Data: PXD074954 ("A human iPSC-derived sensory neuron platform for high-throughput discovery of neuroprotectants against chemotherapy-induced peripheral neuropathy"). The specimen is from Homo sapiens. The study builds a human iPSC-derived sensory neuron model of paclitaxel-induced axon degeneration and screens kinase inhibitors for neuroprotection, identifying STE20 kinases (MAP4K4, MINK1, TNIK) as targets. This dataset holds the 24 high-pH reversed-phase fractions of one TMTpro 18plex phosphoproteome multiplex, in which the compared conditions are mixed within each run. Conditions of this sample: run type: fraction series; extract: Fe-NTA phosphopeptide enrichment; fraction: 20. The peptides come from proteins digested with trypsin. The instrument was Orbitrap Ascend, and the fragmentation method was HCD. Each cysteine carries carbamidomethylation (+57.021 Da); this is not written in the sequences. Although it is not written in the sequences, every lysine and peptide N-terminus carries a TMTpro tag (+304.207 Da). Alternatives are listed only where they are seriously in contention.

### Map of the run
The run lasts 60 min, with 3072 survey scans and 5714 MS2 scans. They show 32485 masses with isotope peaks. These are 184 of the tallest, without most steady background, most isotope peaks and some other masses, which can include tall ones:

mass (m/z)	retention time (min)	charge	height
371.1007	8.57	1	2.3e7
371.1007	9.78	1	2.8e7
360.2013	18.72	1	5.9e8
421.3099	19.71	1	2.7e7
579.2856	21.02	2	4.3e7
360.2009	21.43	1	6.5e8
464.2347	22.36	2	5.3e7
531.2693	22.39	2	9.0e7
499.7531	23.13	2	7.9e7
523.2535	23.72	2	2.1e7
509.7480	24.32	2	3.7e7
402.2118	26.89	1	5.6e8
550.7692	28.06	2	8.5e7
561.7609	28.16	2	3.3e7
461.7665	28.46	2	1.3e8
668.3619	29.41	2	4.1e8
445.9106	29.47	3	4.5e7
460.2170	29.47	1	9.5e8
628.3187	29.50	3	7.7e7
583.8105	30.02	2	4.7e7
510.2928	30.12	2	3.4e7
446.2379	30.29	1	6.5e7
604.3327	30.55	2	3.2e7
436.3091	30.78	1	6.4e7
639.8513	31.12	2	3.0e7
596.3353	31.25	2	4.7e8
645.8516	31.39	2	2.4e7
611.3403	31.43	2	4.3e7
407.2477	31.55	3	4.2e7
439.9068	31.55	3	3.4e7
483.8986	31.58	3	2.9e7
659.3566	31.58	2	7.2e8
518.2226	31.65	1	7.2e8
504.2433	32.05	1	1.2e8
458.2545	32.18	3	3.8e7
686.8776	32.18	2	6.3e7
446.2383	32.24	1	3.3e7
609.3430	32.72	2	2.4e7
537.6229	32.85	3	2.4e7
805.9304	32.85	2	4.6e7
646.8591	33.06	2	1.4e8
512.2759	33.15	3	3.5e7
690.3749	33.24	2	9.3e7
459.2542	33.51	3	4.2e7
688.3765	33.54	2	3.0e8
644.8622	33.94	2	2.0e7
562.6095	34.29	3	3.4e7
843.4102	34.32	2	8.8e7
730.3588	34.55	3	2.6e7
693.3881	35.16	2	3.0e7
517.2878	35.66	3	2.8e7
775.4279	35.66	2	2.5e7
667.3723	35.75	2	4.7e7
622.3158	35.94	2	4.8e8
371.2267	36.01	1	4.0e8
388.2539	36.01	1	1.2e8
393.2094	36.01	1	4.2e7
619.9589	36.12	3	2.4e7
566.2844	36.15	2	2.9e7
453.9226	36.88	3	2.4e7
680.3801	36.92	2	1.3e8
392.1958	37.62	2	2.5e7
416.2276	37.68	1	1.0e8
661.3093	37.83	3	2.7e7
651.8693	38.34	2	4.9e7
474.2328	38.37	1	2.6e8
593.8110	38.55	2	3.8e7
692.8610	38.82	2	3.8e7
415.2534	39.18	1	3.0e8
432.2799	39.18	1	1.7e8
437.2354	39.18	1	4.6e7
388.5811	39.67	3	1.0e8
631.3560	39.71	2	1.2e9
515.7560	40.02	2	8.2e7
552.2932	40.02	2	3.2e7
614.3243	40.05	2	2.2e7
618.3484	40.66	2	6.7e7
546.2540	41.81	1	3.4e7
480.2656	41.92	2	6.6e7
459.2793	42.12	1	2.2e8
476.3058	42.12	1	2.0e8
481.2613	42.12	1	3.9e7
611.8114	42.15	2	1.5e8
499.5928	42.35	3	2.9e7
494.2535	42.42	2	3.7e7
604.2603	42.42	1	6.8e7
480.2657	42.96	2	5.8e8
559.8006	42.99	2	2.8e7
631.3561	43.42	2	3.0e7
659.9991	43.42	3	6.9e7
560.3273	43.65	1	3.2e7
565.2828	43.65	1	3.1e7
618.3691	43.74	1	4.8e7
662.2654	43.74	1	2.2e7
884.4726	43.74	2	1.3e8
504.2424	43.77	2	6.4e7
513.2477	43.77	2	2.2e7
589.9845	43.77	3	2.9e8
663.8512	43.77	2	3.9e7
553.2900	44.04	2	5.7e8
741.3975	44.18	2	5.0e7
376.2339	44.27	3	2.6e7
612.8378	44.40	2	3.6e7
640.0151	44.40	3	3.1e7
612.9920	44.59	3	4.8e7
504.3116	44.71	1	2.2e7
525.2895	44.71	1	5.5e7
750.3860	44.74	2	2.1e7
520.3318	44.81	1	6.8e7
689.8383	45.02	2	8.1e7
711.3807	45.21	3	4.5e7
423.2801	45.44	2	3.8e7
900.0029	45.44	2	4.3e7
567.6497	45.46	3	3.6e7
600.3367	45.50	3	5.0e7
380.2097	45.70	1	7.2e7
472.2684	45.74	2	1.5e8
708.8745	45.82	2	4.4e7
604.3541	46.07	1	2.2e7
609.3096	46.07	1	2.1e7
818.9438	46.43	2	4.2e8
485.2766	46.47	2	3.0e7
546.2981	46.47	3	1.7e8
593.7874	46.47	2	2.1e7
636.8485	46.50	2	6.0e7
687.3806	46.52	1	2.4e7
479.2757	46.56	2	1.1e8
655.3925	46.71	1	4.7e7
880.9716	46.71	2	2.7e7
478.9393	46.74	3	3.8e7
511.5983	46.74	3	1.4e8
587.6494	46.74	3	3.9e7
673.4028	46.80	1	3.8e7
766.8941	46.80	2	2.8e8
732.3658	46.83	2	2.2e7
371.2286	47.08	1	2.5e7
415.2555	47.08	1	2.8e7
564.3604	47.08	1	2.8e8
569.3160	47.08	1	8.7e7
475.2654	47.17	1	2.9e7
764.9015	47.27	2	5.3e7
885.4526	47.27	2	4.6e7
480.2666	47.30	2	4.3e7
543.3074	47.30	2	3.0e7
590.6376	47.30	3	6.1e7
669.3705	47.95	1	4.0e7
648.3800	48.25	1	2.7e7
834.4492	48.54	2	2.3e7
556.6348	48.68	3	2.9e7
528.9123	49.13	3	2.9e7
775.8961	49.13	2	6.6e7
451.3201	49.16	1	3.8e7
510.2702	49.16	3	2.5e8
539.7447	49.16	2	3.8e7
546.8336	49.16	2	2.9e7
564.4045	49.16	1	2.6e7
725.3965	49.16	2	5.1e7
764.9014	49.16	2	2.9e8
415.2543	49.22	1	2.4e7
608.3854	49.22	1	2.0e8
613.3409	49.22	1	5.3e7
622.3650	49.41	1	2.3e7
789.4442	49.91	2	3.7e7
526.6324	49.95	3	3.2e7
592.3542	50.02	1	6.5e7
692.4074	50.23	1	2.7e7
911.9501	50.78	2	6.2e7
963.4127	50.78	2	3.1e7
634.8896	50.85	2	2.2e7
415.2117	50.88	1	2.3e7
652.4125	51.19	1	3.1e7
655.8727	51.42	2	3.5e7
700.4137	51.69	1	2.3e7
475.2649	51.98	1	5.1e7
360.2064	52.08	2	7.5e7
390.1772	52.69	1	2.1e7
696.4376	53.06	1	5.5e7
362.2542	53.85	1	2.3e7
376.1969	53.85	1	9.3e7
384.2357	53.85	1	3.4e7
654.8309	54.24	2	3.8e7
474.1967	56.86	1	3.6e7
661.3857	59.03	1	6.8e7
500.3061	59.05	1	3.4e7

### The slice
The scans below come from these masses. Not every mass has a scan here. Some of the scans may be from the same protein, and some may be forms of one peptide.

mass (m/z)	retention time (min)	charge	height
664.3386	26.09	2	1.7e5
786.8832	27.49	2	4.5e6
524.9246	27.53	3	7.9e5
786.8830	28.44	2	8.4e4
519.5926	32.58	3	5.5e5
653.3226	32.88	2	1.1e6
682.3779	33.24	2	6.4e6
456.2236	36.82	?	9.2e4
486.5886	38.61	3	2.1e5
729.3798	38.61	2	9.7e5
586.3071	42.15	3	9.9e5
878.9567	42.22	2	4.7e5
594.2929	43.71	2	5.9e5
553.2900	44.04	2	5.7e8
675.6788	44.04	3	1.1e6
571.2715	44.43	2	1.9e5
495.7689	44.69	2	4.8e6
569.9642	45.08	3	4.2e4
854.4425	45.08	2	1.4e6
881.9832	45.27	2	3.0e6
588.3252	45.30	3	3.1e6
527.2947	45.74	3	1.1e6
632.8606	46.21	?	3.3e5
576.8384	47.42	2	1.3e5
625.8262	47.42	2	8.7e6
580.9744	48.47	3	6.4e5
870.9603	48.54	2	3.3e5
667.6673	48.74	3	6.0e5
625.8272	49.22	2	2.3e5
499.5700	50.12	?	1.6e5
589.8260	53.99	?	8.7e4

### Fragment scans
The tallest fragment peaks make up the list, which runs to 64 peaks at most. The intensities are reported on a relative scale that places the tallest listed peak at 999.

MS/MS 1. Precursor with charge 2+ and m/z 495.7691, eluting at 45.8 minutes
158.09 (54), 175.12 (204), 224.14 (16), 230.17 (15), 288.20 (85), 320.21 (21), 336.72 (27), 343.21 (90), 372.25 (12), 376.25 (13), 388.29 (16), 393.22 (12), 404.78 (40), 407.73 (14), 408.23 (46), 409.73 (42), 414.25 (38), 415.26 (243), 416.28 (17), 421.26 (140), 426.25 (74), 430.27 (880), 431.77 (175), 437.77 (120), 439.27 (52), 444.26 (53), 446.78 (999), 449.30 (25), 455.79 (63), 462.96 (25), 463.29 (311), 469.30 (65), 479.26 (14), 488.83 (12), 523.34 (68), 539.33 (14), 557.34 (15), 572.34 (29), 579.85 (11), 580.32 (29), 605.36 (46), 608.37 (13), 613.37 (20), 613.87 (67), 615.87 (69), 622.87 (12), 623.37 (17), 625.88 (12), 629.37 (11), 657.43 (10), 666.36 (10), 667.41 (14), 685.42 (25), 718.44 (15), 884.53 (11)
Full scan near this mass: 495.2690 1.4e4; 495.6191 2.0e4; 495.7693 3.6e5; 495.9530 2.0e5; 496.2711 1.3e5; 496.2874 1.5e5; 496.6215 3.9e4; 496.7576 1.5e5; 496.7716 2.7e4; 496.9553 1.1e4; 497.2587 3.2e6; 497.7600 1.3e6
Peptide: no confident match

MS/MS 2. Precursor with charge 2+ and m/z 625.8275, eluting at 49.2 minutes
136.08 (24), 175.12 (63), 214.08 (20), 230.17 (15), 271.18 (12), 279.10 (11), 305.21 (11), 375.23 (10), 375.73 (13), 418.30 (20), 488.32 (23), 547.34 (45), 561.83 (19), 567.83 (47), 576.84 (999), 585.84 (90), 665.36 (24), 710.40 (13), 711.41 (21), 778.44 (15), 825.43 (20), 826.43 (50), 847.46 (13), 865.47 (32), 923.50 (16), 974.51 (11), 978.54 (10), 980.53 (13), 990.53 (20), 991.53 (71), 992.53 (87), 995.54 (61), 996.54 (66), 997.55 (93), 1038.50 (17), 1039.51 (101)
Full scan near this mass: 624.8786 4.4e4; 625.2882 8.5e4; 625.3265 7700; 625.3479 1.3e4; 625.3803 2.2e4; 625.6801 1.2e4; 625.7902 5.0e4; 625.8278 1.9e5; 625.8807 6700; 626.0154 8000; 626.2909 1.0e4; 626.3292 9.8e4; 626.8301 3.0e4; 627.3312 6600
Peptide: GAYS[Phospho]LSIR
Probability: 99%
Alternative assignments: none found
Fragment matches:
136.08 Imm-Y
175.12 y1
271.18 y2-NH3
305.21 whole tag
375.23 y3
488.32 y4
576.84 precursor-H3PO4++
665.36 b4-H3PO4
778.44 b5-H3PO4
865.47 b6-H3PO4
978.54 b7-H3PO4

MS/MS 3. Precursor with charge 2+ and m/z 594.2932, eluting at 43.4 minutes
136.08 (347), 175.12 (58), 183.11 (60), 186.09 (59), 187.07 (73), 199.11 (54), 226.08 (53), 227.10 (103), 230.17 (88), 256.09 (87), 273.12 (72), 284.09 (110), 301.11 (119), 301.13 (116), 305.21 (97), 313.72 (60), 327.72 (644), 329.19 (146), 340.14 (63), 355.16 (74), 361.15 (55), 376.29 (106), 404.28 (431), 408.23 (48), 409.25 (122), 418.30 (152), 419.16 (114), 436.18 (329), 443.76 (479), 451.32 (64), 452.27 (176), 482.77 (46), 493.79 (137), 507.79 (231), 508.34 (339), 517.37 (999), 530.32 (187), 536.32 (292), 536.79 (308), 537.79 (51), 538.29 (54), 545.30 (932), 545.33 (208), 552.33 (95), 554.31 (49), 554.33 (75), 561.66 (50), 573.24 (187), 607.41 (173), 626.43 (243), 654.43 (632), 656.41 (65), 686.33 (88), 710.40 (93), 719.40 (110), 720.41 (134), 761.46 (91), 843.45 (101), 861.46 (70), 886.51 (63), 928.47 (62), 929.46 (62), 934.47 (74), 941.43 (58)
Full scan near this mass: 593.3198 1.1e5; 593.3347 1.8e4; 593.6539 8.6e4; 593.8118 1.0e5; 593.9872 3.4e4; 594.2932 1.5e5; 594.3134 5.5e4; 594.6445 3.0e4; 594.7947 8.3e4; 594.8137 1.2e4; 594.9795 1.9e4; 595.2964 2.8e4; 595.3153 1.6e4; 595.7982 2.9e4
Peptide: VLHYS[Phospho]QG
Probability: 99%
Alternative assignments: none found
Fragment matches:
136.08 Imm-Y
186.09 y2-H2O
187.07 y2-NH3
273.12 y3-H3PO4
301.13 int(HY)
305.21 whole tag
376.29 a1
404.28 b1
409.25 b4++
436.18 y4-H3PO4
443.76 b5-H3PO4++
507.79 b6-H3PO4++
517.37 b2
545.30 precursor-H3PO4++
573.24 y5-H3PO4
626.43 a3
654.43 b3
686.33 y6-H3PO4
886.51 b5-H3PO4

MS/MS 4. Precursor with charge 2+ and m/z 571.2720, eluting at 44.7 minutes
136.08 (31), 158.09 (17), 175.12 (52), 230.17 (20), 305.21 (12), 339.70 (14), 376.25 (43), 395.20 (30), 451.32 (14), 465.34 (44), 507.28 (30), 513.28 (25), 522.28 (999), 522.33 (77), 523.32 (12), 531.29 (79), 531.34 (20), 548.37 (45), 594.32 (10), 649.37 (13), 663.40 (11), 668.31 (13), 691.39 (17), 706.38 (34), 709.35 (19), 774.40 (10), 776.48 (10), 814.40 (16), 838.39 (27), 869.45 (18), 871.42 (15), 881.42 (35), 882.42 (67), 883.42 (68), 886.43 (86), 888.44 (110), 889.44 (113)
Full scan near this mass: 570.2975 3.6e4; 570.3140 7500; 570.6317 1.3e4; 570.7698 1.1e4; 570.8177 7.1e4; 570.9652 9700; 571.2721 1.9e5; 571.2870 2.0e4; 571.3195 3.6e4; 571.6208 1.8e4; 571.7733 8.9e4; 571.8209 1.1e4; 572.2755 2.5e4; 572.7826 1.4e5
Peptide: AFGS[Phospho]GYR
Probability: 98%
Alternative assignments: none found
Fragment matches:
136.08 Imm-Y
158.09 y1-NH3
175.12 y1
305.21 whole tag
376.25 b1
395.20 y3
522.28 precursor-H3PO4++
523.32 b2
649.37 b4-H3PO4
668.31 y6-H3PO4
706.38 b5-H3PO4
869.45 b6-H3PO4

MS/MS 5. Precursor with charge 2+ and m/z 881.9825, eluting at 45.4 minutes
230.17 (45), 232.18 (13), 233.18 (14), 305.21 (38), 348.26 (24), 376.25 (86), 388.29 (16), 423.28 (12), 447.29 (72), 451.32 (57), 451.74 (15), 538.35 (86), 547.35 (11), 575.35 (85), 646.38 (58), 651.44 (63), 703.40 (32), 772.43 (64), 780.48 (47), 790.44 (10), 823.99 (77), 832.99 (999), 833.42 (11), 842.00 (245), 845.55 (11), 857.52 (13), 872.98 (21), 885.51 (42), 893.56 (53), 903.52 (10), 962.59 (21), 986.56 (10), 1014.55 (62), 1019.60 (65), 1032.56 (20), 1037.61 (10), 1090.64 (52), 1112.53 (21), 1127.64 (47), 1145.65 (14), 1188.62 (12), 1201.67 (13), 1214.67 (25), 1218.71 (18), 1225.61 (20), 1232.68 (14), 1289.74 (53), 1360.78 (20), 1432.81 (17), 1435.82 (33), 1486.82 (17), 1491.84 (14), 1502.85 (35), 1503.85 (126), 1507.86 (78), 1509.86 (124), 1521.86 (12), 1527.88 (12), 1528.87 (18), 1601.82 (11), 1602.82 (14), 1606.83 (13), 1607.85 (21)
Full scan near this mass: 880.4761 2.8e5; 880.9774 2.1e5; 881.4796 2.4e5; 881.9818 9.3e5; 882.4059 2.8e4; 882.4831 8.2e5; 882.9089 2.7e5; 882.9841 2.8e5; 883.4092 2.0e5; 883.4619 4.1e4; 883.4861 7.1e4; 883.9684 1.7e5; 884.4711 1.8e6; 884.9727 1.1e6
Peptide: AAQAGS[Phospho]LEISK
Probability: 99%
Alternative assignments: none found
Fragment matches:
305.21 whole tag
348.26 a1
376.25 b1
447.29 b2
451.32 y1
538.35 y2
547.35 a3
575.35 b3
646.38 b4
651.44 y3
703.40 b5
772.43 b6-H3PO4
780.48 y4
832.99 precursor-H3PO4++
872.98 precursor-H2O++
885.51 b7-H3PO4
893.56 y5
962.59 y6-H3PO4
1014.55 b8-H3PO4
1019.60 y7-H3PO4
1090.64 y8-H3PO4
1112.53 b8
1127.64 b9-H3PO4
1188.62 y8
1214.67 b10-H3PO4
1218.71 y9-H3PO4
1225.61 b9
1289.74 y10-H3PO4

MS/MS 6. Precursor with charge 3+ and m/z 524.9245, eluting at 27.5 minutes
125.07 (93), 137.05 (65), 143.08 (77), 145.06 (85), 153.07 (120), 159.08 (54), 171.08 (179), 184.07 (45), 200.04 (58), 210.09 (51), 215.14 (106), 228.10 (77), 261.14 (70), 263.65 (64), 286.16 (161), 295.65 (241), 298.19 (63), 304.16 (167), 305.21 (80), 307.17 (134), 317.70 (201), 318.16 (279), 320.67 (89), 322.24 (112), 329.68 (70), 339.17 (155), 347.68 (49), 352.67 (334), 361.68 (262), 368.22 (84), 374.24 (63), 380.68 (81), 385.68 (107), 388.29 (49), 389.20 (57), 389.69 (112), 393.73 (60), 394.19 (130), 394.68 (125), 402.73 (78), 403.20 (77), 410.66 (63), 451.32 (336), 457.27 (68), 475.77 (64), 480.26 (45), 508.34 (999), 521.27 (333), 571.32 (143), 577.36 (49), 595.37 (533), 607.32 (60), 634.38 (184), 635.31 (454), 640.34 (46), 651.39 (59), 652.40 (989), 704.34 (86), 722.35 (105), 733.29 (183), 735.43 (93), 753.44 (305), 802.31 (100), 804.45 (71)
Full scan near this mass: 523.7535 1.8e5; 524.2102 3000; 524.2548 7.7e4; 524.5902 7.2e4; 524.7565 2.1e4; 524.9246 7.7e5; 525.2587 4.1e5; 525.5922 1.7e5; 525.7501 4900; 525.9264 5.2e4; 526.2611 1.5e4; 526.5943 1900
Peptide: S[Phospho]M[Oxidation]NSTGSGK
Probability: 99%
Alternative assignments: none found
Fragment matches:
145.06 int(GS)
159.08 int(TG)
298.19 y3++
305.21 whole tag
317.70 y4-H2O++
368.22 y5-H2O++
451.32 y1
508.34 y2
521.27 b2-H3PO4
577.36 y3-H2O
595.37 y3
634.38 y4-H2O
635.31 b3-H3PO4
652.40 y4
722.35 b4-H3PO4
733.29 b3
735.43 y5-H2O
753.44 y5
802.31 b4-H2O

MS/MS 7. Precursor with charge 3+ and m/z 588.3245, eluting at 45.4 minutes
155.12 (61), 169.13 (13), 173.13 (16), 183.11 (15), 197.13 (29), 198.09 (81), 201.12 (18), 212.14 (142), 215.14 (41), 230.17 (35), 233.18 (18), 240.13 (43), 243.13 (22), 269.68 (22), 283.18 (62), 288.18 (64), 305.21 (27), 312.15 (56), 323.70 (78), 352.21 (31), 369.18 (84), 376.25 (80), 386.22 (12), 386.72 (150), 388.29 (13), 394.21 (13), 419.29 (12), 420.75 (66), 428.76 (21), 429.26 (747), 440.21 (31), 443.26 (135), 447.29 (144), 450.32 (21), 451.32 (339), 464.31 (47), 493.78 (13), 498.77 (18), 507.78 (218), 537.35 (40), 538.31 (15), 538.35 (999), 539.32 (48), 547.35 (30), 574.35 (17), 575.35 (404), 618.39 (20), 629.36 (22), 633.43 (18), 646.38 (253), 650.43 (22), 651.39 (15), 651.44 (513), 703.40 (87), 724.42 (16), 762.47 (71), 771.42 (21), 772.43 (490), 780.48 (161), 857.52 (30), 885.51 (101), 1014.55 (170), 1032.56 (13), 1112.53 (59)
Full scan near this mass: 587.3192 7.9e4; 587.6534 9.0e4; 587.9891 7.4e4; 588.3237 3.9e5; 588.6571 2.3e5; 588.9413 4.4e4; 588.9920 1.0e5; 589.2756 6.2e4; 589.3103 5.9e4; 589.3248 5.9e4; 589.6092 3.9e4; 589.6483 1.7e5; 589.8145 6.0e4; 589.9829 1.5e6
The same neutral mass as scan 5, at another charge and at about the same time. The peaks in common include that scan's b3, b4, b5, b8, y1, y2, y3 and y4.
Peptide: AAQAGS[Phospho]LEISK
Probability: 99%
Alternative assignments: none found
Fragment matches:
173.13 int(IS-CO)
183.11 int(IS-H2O)
201.12 int(IS)
215.14 int(LE-CO)
243.13 int(LE)
269.68 y2++
305.21 whole tag
376.25 b1
419.29 a2
447.29 b2
451.32 y1
538.35 y2
547.35 a3
575.35 b3
618.39 a4
629.36 b4-NH3
633.43 y3-H2O
646.38 b4
651.44 y3
703.40 b5
762.47 y4-H2O
772.43 b6-H3PO4
780.48 y4
885.51 b7-H3PO4
1014.55 b8-H3PO4
1112.53 b8

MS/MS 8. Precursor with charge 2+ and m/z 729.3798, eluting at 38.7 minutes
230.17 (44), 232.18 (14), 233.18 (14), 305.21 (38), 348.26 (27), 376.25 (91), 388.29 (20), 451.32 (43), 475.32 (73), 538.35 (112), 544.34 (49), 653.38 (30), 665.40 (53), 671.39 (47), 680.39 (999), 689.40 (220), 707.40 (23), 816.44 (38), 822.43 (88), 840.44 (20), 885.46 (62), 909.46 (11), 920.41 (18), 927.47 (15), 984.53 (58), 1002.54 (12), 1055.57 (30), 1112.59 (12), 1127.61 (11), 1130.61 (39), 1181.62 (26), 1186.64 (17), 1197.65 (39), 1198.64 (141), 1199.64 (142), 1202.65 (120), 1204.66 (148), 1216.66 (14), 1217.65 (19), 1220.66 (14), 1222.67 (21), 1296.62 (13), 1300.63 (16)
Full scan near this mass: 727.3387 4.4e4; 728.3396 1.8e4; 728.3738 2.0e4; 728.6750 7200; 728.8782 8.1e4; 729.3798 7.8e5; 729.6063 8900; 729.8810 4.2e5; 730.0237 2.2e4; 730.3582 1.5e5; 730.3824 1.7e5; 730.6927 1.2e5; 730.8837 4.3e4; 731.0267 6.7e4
Peptide: AVS[Phospho]YDSK
Probability: 98%
Alternative assignments: none found
Fragment matches:
305.21 whole tag
348.26 a1
376.25 b1
451.32 y1
475.32 b2
538.35 y2
544.34 b3-H3PO4
653.38 y3
680.39 precursor-H3PO4++
707.40 b4-H3PO4
816.44 y4
822.43 b5-H3PO4
885.46 y5-H3PO4
909.46 b6-H3PO4
920.41 b5
984.53 y6-H3PO4

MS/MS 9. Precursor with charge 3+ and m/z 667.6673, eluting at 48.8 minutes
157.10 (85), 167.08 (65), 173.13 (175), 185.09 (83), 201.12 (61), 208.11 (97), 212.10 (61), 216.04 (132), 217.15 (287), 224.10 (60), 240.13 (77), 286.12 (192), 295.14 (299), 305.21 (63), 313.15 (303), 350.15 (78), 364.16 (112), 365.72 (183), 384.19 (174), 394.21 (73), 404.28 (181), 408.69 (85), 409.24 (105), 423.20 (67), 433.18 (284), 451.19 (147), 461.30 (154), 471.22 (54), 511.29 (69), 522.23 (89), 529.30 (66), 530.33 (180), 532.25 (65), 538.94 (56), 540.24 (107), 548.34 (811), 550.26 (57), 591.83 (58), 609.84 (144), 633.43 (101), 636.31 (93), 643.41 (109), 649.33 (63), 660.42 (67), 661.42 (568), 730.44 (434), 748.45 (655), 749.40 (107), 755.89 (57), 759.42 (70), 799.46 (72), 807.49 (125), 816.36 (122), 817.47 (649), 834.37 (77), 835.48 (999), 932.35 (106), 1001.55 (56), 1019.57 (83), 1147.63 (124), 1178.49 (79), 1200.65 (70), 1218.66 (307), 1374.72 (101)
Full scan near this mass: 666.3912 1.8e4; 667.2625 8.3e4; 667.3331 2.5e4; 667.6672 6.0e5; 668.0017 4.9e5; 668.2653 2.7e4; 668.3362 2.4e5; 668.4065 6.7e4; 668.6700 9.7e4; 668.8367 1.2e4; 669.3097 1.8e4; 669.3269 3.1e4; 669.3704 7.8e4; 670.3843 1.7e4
Peptide: VGSLSSPSQASS[Phospho]PGGTVV
Probability: 90%
Alternative assignments: VGSLSSPSQAS[Phospho]SPGGTVV, 10%
Fragment matches (first sequence):
157.10 int(SP-CO)
167.08 int(SP-H2O)
173.13 int(SL-CO)
185.09 int(SP)
201.12 int(SL)
212.10 int(PGG)
217.15 y2
295.14 int(PSQ-H2O)
305.21 whole tag
313.15 int(PSQ)
384.19 int(PSQA)
404.28 b1
461.30 b2
471.22 int(PSQAS)
511.29 y6-H2O
529.30 y6
530.33 b3-H2O
548.34 b3
633.43 a4
643.41 b4-H2O
661.42 b4
730.44 b5-H2O
748.45 b5
807.49 a6
817.47 b6-H2O
835.48 b6
1001.55 b8-H2O
1019.57 b8
1147.63 b9
1200.65 b10-H2O
1218.66 b10
1374.72 b12-H3PO4

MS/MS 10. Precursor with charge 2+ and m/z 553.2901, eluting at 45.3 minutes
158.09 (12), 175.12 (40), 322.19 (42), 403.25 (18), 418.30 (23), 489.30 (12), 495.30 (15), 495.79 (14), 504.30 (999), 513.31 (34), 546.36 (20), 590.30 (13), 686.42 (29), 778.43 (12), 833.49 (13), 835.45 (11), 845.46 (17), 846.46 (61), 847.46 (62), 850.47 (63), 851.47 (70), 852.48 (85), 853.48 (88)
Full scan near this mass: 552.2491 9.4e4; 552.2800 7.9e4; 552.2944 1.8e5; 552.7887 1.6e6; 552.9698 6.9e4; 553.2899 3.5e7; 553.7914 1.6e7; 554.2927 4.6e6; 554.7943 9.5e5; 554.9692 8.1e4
Peptide: unidentified

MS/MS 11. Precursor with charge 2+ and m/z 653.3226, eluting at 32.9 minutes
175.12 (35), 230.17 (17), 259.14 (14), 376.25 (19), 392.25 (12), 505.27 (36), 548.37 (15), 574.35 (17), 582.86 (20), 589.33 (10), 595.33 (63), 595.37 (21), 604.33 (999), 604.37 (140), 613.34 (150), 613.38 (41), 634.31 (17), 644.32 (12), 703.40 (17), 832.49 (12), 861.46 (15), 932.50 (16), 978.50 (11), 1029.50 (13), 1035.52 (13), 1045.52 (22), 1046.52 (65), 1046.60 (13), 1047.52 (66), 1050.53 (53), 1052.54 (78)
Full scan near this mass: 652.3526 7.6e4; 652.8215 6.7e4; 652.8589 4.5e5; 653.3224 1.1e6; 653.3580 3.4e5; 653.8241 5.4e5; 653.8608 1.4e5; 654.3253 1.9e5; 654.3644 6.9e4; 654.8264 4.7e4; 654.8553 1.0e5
Peptide: SLS[Phospho]ESAATR
Probability: 95%
Alternative assignments: none found
Fragment matches:
175.12 y1
259.14 y2-NH3
392.25 b1
505.27 y5
574.35 b3-H3PO4
604.33 precursor-H3PO4++
634.31 y6
644.32 precursor-H2O++
703.40 b4-H3PO4
861.46 b6-H3PO4
932.50 b7-H3PO4

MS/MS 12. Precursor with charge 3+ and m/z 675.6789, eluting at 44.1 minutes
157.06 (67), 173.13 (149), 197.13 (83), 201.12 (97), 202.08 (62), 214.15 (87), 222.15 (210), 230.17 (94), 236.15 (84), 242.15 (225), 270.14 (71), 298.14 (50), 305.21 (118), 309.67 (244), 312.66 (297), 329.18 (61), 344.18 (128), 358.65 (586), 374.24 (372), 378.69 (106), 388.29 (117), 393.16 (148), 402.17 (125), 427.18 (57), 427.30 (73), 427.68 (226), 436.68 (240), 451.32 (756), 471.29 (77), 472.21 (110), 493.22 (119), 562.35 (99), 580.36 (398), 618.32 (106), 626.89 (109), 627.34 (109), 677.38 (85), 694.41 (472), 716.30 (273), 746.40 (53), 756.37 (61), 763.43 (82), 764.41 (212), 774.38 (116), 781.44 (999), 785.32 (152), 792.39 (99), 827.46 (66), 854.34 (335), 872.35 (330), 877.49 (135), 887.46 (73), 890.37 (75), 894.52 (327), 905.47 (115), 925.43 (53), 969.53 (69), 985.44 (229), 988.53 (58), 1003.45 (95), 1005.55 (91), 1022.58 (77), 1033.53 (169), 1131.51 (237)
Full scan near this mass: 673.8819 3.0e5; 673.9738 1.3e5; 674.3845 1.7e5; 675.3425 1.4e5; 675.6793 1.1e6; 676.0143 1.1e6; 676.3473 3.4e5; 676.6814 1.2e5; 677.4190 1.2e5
Peptide: S[Phospho]PM[Oxidation]SSLQISNEK
Probability: 99%
Alternative assignments: none found
Fragment matches:
173.13 int(SL-CO)
201.12 int(SL)
202.08 int(SN)
214.15 int(LQ-CO)
242.15 int(LQ)
305.21 whole tag
329.18 int(SLQ)
451.32 y1
471.29 b2-H3PO4
472.21 b1
562.35 y2-H2O
580.36 y2
618.32 b3-H3PO4
677.38 y3-NH3
694.41 y3
716.30 b3
763.43 y4-H2O
764.41 y4-NH3
781.44 y4
785.32 b4-H2O
792.39 b5-H3PO4
872.35 b5-H2O
877.49 y5-NH3
890.37 b5
894.52 y5
905.47 b6-H3PO4
985.44 b6-H2O
1003.45 b6
1005.55 y6-NH3
1022.58 y6
1033.53 b7-H3PO4
1131.51 b7

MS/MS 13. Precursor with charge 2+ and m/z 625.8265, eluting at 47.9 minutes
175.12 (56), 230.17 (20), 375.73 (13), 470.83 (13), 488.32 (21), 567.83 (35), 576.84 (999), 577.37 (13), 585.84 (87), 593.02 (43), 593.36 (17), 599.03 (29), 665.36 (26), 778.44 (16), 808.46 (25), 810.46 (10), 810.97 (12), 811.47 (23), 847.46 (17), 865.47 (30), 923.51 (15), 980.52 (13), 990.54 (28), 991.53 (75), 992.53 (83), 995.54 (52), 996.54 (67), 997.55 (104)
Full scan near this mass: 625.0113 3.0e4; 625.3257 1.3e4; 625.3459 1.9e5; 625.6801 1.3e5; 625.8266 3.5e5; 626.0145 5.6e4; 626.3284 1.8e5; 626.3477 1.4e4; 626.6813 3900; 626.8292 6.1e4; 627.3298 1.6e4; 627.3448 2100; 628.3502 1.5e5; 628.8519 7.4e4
Peptide: GAYS[Phospho]LSIR
Probability: 95%
Alternative assignments: none found
Fragment matches:
175.12 y1
488.32 y4
576.84 precursor-H3PO4++
665.36 b4-H3PO4
778.44 b5-H3PO4
865.47 b6-H3PO4

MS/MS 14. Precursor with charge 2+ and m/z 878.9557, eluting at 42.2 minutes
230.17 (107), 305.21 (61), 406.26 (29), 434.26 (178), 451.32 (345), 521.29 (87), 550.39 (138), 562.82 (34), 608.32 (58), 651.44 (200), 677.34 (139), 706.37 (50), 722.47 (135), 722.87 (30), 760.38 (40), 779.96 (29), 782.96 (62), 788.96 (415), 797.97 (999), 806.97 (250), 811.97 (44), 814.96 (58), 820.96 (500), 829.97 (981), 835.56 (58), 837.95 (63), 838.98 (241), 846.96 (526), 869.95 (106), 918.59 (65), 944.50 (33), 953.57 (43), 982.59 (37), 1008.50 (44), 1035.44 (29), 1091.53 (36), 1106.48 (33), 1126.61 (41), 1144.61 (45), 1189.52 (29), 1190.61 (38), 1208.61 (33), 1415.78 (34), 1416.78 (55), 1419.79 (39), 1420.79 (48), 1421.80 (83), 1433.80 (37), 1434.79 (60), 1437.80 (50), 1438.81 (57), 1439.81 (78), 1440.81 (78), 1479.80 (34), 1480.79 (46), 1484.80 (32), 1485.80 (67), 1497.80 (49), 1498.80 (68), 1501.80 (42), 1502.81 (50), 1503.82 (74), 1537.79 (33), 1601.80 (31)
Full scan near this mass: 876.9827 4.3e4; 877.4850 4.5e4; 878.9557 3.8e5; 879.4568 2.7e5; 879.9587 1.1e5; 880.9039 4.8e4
Peptide: ESSS[Phospho]M[Oxidation]LATVK
Probability: 95%
Alternative assignments: none found
Fragment matches:
305.21 whole tag
406.26 a1
434.26 b1
451.32 y1
521.29 b2
550.39 y2
608.32 b3
651.44 y3
677.34 b4-H3PO4
722.47 y4
829.97 precursor-H3PO4++
835.56 y5
846.96 precursor-CH4SO++
869.95 precursor-H2O++
918.59 y6-CH4SO
982.59 y6
1008.50 b7-H3PO4
1035.44 b6
1106.48 b7
1189.52 b8-H2O
1208.61 b9-H3PO4

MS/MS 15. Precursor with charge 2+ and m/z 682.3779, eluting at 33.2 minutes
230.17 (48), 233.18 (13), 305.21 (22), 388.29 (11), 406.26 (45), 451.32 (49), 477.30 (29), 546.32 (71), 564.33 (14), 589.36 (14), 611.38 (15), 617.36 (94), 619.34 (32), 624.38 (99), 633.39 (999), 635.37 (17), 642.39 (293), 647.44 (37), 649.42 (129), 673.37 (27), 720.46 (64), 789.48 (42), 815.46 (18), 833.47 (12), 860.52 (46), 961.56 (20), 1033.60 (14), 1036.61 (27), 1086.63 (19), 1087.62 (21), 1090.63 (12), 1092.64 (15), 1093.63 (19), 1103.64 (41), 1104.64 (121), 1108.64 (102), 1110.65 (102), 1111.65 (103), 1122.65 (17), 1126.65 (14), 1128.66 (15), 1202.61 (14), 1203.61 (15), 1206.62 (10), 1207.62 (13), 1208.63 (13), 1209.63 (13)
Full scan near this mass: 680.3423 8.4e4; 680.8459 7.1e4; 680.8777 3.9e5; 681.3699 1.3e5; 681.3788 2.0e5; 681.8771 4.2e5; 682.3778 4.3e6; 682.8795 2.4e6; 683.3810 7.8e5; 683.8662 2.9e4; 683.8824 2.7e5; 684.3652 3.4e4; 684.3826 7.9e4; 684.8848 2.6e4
Peptide: TAS[Phospho]APTK
Probability: 98%
Alternative assignments: none found
Fragment matches:
305.21 whole tag
406.26 b1
451.32 y1
477.30 b2
546.32 b3-H3PO4
617.36 b4-H3PO4
633.39 precursor-H3PO4++
649.42 y3
673.37 precursor-H2O++
720.46 y4
789.48 y5-H3PO4
815.46 b6-H3PO4
860.52 y6-H3PO4

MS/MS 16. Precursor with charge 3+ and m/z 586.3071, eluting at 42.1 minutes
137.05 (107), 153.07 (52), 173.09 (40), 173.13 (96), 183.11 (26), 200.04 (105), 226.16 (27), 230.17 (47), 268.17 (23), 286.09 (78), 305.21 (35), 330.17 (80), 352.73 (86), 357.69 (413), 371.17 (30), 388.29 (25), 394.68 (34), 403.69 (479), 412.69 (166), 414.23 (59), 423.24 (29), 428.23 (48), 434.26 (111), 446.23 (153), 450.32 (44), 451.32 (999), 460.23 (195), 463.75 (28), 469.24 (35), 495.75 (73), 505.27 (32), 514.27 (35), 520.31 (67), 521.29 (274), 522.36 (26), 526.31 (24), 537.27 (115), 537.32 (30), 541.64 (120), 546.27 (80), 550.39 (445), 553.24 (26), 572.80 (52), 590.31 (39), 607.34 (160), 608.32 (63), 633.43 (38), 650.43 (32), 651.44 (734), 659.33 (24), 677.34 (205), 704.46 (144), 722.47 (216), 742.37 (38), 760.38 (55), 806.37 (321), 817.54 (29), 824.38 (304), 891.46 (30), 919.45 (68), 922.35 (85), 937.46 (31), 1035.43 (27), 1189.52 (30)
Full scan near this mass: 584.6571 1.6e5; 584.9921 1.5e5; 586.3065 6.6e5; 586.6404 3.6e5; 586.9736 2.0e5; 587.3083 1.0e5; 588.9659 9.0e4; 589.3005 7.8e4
Same neutral mass as scan 14, in a different charge state and at about the same time. Shared peaks include that scan's b1, b2, b3, b6, y1, y2, y3 and y4.
Peptide: ESSS[Phospho]M[Oxidation]LATVK
Probability: 98%
Alternative assignments: none found
Fragment matches:
173.09 int(AT)
305.21 whole tag
352.73 y4-H2O++
434.26 b1
451.32 y1
521.29 b2
526.31 y7-H3PO4++
550.39 y2
590.31 b3-H2O
608.32 b3
633.43 y3-H2O
651.44 y3
677.34 b4-H3PO4
704.46 y4-H2O
722.47 y4
817.54 y5-H2O
824.38 b5-H3PO4
922.35 b5
937.46 b6-H3PO4
1035.43 b6
1189.52 b8-H2O

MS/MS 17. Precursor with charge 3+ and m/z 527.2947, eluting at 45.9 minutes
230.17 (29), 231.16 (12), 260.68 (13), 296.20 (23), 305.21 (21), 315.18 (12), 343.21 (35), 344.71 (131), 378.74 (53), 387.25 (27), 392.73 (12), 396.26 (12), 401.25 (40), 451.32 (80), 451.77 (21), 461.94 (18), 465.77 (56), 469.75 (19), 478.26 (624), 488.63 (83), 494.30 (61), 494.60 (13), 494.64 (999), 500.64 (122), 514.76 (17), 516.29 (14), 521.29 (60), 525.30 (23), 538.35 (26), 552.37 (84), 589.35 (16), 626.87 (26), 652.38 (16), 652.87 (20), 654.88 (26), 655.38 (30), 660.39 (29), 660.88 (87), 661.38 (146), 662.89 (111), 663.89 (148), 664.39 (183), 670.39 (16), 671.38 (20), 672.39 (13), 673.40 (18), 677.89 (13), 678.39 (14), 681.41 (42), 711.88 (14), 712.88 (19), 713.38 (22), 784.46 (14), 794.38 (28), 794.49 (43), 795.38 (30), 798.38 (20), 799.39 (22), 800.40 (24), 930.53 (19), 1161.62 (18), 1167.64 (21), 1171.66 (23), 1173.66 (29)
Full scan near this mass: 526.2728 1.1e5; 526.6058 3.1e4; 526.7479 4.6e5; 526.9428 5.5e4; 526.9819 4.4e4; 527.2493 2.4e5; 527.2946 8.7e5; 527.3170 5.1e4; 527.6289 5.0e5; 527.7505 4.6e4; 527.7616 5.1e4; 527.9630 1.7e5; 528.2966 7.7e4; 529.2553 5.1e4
Peptide: RSAS[Phospho]LETK
Probability: 80%
Alternative assignments: RS[Phospho]ASLETK, 15%
Fragment matches (first sequence):
231.16 b1++
305.21 whole tag
344.71 b4-H3PO4++
401.25 b5-H3PO4++
451.32 y1
465.77 b6-H3PO4++
494.64 precursor-H3PO4+++
514.76 b6++
516.29 b7-H3PO4++
521.29 precursor-H2O+++
552.37 y2
681.41 y3
794.49 y4
930.53 b6-H3PO4

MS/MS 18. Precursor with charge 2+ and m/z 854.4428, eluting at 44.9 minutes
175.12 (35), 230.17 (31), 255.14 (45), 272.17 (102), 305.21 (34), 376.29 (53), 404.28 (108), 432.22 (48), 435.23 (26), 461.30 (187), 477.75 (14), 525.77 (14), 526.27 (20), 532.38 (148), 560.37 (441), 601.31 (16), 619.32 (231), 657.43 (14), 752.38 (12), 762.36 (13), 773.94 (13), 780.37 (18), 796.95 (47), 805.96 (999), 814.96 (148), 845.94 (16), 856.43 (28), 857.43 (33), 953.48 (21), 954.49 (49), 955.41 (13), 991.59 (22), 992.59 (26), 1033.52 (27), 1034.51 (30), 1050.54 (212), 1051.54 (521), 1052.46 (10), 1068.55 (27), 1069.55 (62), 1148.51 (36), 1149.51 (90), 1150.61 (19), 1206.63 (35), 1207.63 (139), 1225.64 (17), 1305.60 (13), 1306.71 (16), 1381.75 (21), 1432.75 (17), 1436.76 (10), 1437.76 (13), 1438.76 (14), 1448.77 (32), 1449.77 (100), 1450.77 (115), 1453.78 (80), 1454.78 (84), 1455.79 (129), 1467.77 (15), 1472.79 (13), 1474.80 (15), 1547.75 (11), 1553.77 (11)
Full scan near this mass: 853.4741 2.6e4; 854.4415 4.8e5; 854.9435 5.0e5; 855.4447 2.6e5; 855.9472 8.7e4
Peptide: VGVPPPAS[Phospho]PSYPR
Probability: 99%
Alternative assignments: none found
Fragment matches:
175.12 y1
255.14 y2-NH3
272.17 y2
305.21 whole tag
376.29 a1
404.28 b1
435.23 y3
461.30 b2
525.77 y10-H3PO4++
532.38 a3
560.37 b3
601.31 y5-H2O
619.32 y5
657.43 b4
856.43 y8-H3PO4
953.48 y9-H3PO4
991.59 b8-H3PO4
992.59 b8-H3PO4 M+1
1050.54 y10-H3PO4
1148.51 y10
1206.63 y12-H3PO4

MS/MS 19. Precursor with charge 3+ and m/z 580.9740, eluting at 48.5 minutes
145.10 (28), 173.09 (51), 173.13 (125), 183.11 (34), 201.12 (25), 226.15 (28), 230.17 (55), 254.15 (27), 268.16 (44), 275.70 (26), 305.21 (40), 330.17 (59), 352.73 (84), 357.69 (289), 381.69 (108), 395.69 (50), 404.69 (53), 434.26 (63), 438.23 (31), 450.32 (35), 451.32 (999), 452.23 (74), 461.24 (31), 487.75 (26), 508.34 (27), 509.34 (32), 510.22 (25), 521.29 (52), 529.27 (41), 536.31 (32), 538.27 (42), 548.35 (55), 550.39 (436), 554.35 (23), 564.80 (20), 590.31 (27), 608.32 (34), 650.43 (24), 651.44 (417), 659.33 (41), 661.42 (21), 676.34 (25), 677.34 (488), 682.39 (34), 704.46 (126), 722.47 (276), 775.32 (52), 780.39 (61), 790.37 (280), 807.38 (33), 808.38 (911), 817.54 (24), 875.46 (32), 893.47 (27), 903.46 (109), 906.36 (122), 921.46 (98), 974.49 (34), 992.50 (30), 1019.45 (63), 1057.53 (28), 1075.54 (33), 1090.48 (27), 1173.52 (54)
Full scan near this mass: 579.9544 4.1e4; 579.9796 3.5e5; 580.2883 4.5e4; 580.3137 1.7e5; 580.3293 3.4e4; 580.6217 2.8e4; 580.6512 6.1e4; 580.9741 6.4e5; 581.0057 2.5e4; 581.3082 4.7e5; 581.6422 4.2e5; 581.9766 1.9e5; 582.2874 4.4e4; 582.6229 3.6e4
Compared with scan 14, the neutral mass is about 16.00 Da lighter. Shared peaks include scan 14's b1, b2, b3, y1, y2, y3 and y4. Shifted by that mass: that scan's b6 to 1019.45, b7 to 1090.48.
Peptide: ESSS[Phospho]MLATVK
Probability: 95%
Alternative assignments: none found
Fragment matches:
145.10 int(AT-CO)
173.09 int(AT)
173.13 int(TV-CO)
183.11 int(TV-H2O)
201.12 int(TV)
275.70 y2++
305.21 whole tag
352.73 y4-H2O++
434.26 b1
451.32 y1
521.29 b2
550.39 y2
590.31 b3-H2O
608.32 b3
651.44 y3
677.34 b4-H3PO4
704.46 y4-H2O
722.47 y4
775.32 b4
808.38 b5-H3PO4
817.54 y5-H2O
906.36 b5
921.46 b6-H3PO4
992.50 b7-H3PO4
1019.45 b6
1090.48 b7
1173.52 b8-H2O

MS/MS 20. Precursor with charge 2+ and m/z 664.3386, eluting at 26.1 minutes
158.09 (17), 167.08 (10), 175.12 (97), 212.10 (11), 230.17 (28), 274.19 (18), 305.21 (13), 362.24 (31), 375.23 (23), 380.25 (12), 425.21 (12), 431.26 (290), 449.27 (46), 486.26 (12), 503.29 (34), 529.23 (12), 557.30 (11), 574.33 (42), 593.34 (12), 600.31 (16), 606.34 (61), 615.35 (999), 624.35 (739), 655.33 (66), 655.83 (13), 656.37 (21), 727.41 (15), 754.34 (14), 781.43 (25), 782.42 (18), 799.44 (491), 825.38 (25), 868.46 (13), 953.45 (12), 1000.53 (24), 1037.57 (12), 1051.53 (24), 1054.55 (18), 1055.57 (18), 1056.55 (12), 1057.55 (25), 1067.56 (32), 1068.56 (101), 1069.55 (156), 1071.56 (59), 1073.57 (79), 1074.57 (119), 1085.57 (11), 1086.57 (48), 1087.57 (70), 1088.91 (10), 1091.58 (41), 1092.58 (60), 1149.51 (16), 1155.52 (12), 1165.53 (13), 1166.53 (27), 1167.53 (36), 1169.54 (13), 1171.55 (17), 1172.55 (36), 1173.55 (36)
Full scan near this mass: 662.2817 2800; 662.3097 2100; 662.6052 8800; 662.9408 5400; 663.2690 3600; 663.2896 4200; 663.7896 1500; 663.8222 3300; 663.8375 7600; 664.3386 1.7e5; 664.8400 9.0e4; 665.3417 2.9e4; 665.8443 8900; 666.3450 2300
Peptide: GS[Phospho]PQAQTVR
Probability: 99%
Alternative assignments: none found
Fragment matches:
158.09 y1-NH3
175.12 y1
274.19 y2
305.21 whole tag
362.24 b1
375.23 y3
425.21 int(PQAQ)
431.26 b2-H3PO4
486.26 y4-NH3
503.29 y4
529.23 b2
557.30 y5-NH3
574.33 y5
615.35 precursor-H3PO4++
655.33 precursor-H2O++
655.83 precursor-NH3++
656.37 b4-H3PO4
727.41 b5-H3PO4
754.34 b4
781.43 y7-H2O
782.42 y7-NH3
799.44 y7
825.38 b5
868.46 y8-H3PO4
953.45 b6

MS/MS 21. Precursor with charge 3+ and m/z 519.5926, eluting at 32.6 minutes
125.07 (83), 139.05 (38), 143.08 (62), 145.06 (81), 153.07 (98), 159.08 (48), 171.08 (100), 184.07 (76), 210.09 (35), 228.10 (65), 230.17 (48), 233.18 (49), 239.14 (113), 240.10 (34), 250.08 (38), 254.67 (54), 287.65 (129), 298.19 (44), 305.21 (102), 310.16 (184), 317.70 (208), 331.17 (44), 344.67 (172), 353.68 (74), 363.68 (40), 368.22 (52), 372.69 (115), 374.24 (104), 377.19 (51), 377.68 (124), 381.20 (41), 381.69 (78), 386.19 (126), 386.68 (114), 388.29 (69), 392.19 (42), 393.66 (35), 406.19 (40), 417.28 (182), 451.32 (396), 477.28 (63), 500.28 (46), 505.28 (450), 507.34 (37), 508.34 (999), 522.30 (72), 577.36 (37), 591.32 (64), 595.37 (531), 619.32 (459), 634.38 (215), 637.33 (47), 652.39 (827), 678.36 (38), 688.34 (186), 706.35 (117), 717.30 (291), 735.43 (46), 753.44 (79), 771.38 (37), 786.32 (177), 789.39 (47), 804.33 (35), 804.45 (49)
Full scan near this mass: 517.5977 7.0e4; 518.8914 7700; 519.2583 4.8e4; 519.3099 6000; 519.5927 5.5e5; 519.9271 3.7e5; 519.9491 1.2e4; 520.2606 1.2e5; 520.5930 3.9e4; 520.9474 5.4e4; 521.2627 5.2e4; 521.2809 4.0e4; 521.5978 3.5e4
Compared with scan 6, this peptide measures about 16.00 Da lighter. The peaks in common include that scan's y1, y2, y3, y3++, y4 and y5. Moved by the same mass: scan 6's b3 to 717.30.
Peptide: S[Phospho]MNSTGSGK
Probability: 99%
Alternative assignments: none found
Fragment matches:
145.06 int(GS)
159.08 int(TG)
254.67 y2++
298.19 y3++
305.21 whole tag
317.70 y4-H2O++
368.22 y5-H2O++
451.32 y1
505.28 b2-H3PO4
508.34 y2
577.36 y3-H2O
595.37 y3
619.32 b3-H3PO4
634.38 y4-H2O
652.39 y4
706.35 b4-H3PO4
717.30 b3
735.43 y5-H2O
753.44 y5
786.32 b4-H2O
804.33 b4

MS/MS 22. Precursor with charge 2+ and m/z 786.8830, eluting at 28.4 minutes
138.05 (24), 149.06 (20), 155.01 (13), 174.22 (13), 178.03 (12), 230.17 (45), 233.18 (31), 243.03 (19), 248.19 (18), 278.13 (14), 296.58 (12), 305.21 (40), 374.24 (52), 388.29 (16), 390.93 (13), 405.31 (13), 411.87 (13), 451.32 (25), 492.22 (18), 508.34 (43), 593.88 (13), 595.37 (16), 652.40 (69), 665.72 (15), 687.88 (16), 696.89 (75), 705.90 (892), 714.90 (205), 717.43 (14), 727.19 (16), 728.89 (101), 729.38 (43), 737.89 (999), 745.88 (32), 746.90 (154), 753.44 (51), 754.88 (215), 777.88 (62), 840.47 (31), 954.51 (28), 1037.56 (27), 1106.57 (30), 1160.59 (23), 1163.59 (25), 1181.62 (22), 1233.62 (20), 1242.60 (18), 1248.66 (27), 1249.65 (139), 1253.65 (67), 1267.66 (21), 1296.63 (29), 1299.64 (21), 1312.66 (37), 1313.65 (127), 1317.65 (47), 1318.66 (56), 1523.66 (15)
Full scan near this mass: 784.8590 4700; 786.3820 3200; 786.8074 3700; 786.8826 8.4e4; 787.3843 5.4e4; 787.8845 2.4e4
The same neutral mass as scan 6, in a different charge state. Recurring here: scan 6's y1, y2, y3, y4 and y5.
Peptide: S[Phospho]M[Oxidation]NSTGSGK
Probability: 99%
Alternative assignments: none found
Fragment matches:
305.21 whole tag
451.32 y1
508.34 y2
595.37 y3
652.40 y4
737.89 precursor-H3PO4++
753.44 y5
754.88 precursor-CH4SO++
777.88 precursor-H2O++
840.47 y6
954.51 y7
1037.56 y8-CH4SO

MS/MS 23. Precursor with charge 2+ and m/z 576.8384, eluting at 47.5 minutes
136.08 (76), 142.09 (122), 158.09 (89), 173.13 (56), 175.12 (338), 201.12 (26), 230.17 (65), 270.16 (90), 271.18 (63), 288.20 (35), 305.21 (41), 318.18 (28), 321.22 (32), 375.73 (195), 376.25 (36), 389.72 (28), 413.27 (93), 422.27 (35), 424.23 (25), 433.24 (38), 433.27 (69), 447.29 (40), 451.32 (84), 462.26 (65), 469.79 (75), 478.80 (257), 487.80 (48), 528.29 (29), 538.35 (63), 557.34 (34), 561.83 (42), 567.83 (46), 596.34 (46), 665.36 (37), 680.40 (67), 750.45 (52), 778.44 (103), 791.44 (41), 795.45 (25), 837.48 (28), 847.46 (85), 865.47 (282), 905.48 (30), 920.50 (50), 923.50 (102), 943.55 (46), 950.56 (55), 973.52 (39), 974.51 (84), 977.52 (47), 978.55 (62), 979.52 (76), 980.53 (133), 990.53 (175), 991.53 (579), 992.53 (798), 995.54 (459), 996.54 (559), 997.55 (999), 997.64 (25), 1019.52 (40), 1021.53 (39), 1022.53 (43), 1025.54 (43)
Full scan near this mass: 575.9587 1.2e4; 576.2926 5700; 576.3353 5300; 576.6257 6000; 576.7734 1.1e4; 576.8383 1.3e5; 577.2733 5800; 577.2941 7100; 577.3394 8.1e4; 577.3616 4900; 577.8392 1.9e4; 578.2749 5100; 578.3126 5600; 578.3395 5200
Peptide: GAYS[Dehydrated]LSIR
Probability: 80%
Alternative assignments: GAYSLS[Dehydrated]IR, 10%
Fragment matches (first sequence):
136.08 Imm-Y
158.09 y1-NH3
175.12 y1
271.18 y2-NH3
288.20 y2
305.21 whole tag
433.27 b2
557.34 y5
567.83 precursor-H2O++
596.34 b3
665.36 b4
750.45 a5
778.44 b5
791.44 y7
837.48 a6
847.46 b6-H2O
865.47 b6

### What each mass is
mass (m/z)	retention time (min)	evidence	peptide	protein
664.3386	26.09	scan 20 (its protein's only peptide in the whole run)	GS[Phospho]PQAQTVR	KCNQ2 (rests on one peptide)
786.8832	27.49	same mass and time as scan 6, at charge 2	S[Phospho]M[Oxidation]NSTGSGK	ITPRID2
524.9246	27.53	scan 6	S[Phospho]M[Oxidation]NSTGSGK	ITPRID2
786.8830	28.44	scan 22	S[Phospho]M[Oxidation]NSTGSGK	ITPRID2
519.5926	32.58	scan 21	S[Phospho]MNSTGSGK	ITPRID2
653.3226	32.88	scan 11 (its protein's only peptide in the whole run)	SLS[Phospho]ESAATR	RGS12 (rests on one peptide)
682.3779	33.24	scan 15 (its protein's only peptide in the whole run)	TAS[Phospho]APTK	PLCH2 (rests on one peptide)
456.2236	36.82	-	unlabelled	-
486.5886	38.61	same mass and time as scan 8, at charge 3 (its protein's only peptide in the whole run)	AVS[Phospho]YDSK	WDFY3 (rests on one peptide)
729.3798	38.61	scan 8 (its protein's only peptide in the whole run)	AVS[Phospho]YDSK	WDFY3 (rests on one peptide)
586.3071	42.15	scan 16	ESSS[Phospho]M[Oxidation]LATVK	ITPRID2
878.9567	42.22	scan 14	ESSS[Phospho]M[Oxidation]LATVK	ITPRID2
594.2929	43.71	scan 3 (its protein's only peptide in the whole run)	VLHYS[Phospho]QG	PARP4 (rests on one peptide)
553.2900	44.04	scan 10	unlabelled	-
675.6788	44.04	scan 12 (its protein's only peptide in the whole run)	S[Phospho]PM[Oxidation]SSLQISNEK	DAXX (rests on one peptide)
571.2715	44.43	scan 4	AFGS[Phospho]GYR	EIF4B
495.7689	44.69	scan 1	unlabelled	-
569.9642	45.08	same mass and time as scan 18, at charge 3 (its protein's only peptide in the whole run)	VGVPPPAS[Phospho]PSYPR	NHSL3 (rests on one peptide)
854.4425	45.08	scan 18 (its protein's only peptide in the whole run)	VGVPPPAS[Phospho]PSYPR	NHSL3 (rests on one peptide)
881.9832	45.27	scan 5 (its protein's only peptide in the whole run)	AAQAGS[Phospho]LEISK	CEP250 (rests on one peptide)
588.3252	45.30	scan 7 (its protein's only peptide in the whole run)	AAQAGS[Phospho]LEISK	CEP250 (rests on one peptide)
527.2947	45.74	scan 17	RSAS[Phospho]LETK (site uncertain)	TJP1
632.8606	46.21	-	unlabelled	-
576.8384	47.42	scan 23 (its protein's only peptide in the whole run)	GAYS[Dehydrated]LSIR (site uncertain)	YES1 (or a close relative) (rests on one peptide)
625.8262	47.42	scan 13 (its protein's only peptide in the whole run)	GAYS[Phospho]LSIR	YES1 (or a close relative) (rests on one peptide)
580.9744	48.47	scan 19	ESSS[Phospho]MLATVK	ITPRID2
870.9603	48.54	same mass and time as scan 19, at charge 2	ESSS[Phospho]MLATVK	ITPRID2
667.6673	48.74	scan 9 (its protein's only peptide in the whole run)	VGSLSSPSQASS[Phospho]PGGTVV (site uncertain)	WDR20 (rests on one peptide)
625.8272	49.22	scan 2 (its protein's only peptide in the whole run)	GAYS[Phospho]LSIR	YES1 (or a close relative) (rests on one peptide)
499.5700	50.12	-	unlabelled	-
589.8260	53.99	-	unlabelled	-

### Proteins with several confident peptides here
- Scans 6, 14, 16, 19, 21 and 22: 2 peptides of Protein ITPRID2 (ITPRID2, P28290). These scans cover residues 153-161 and 351-360 of its 1259 residues.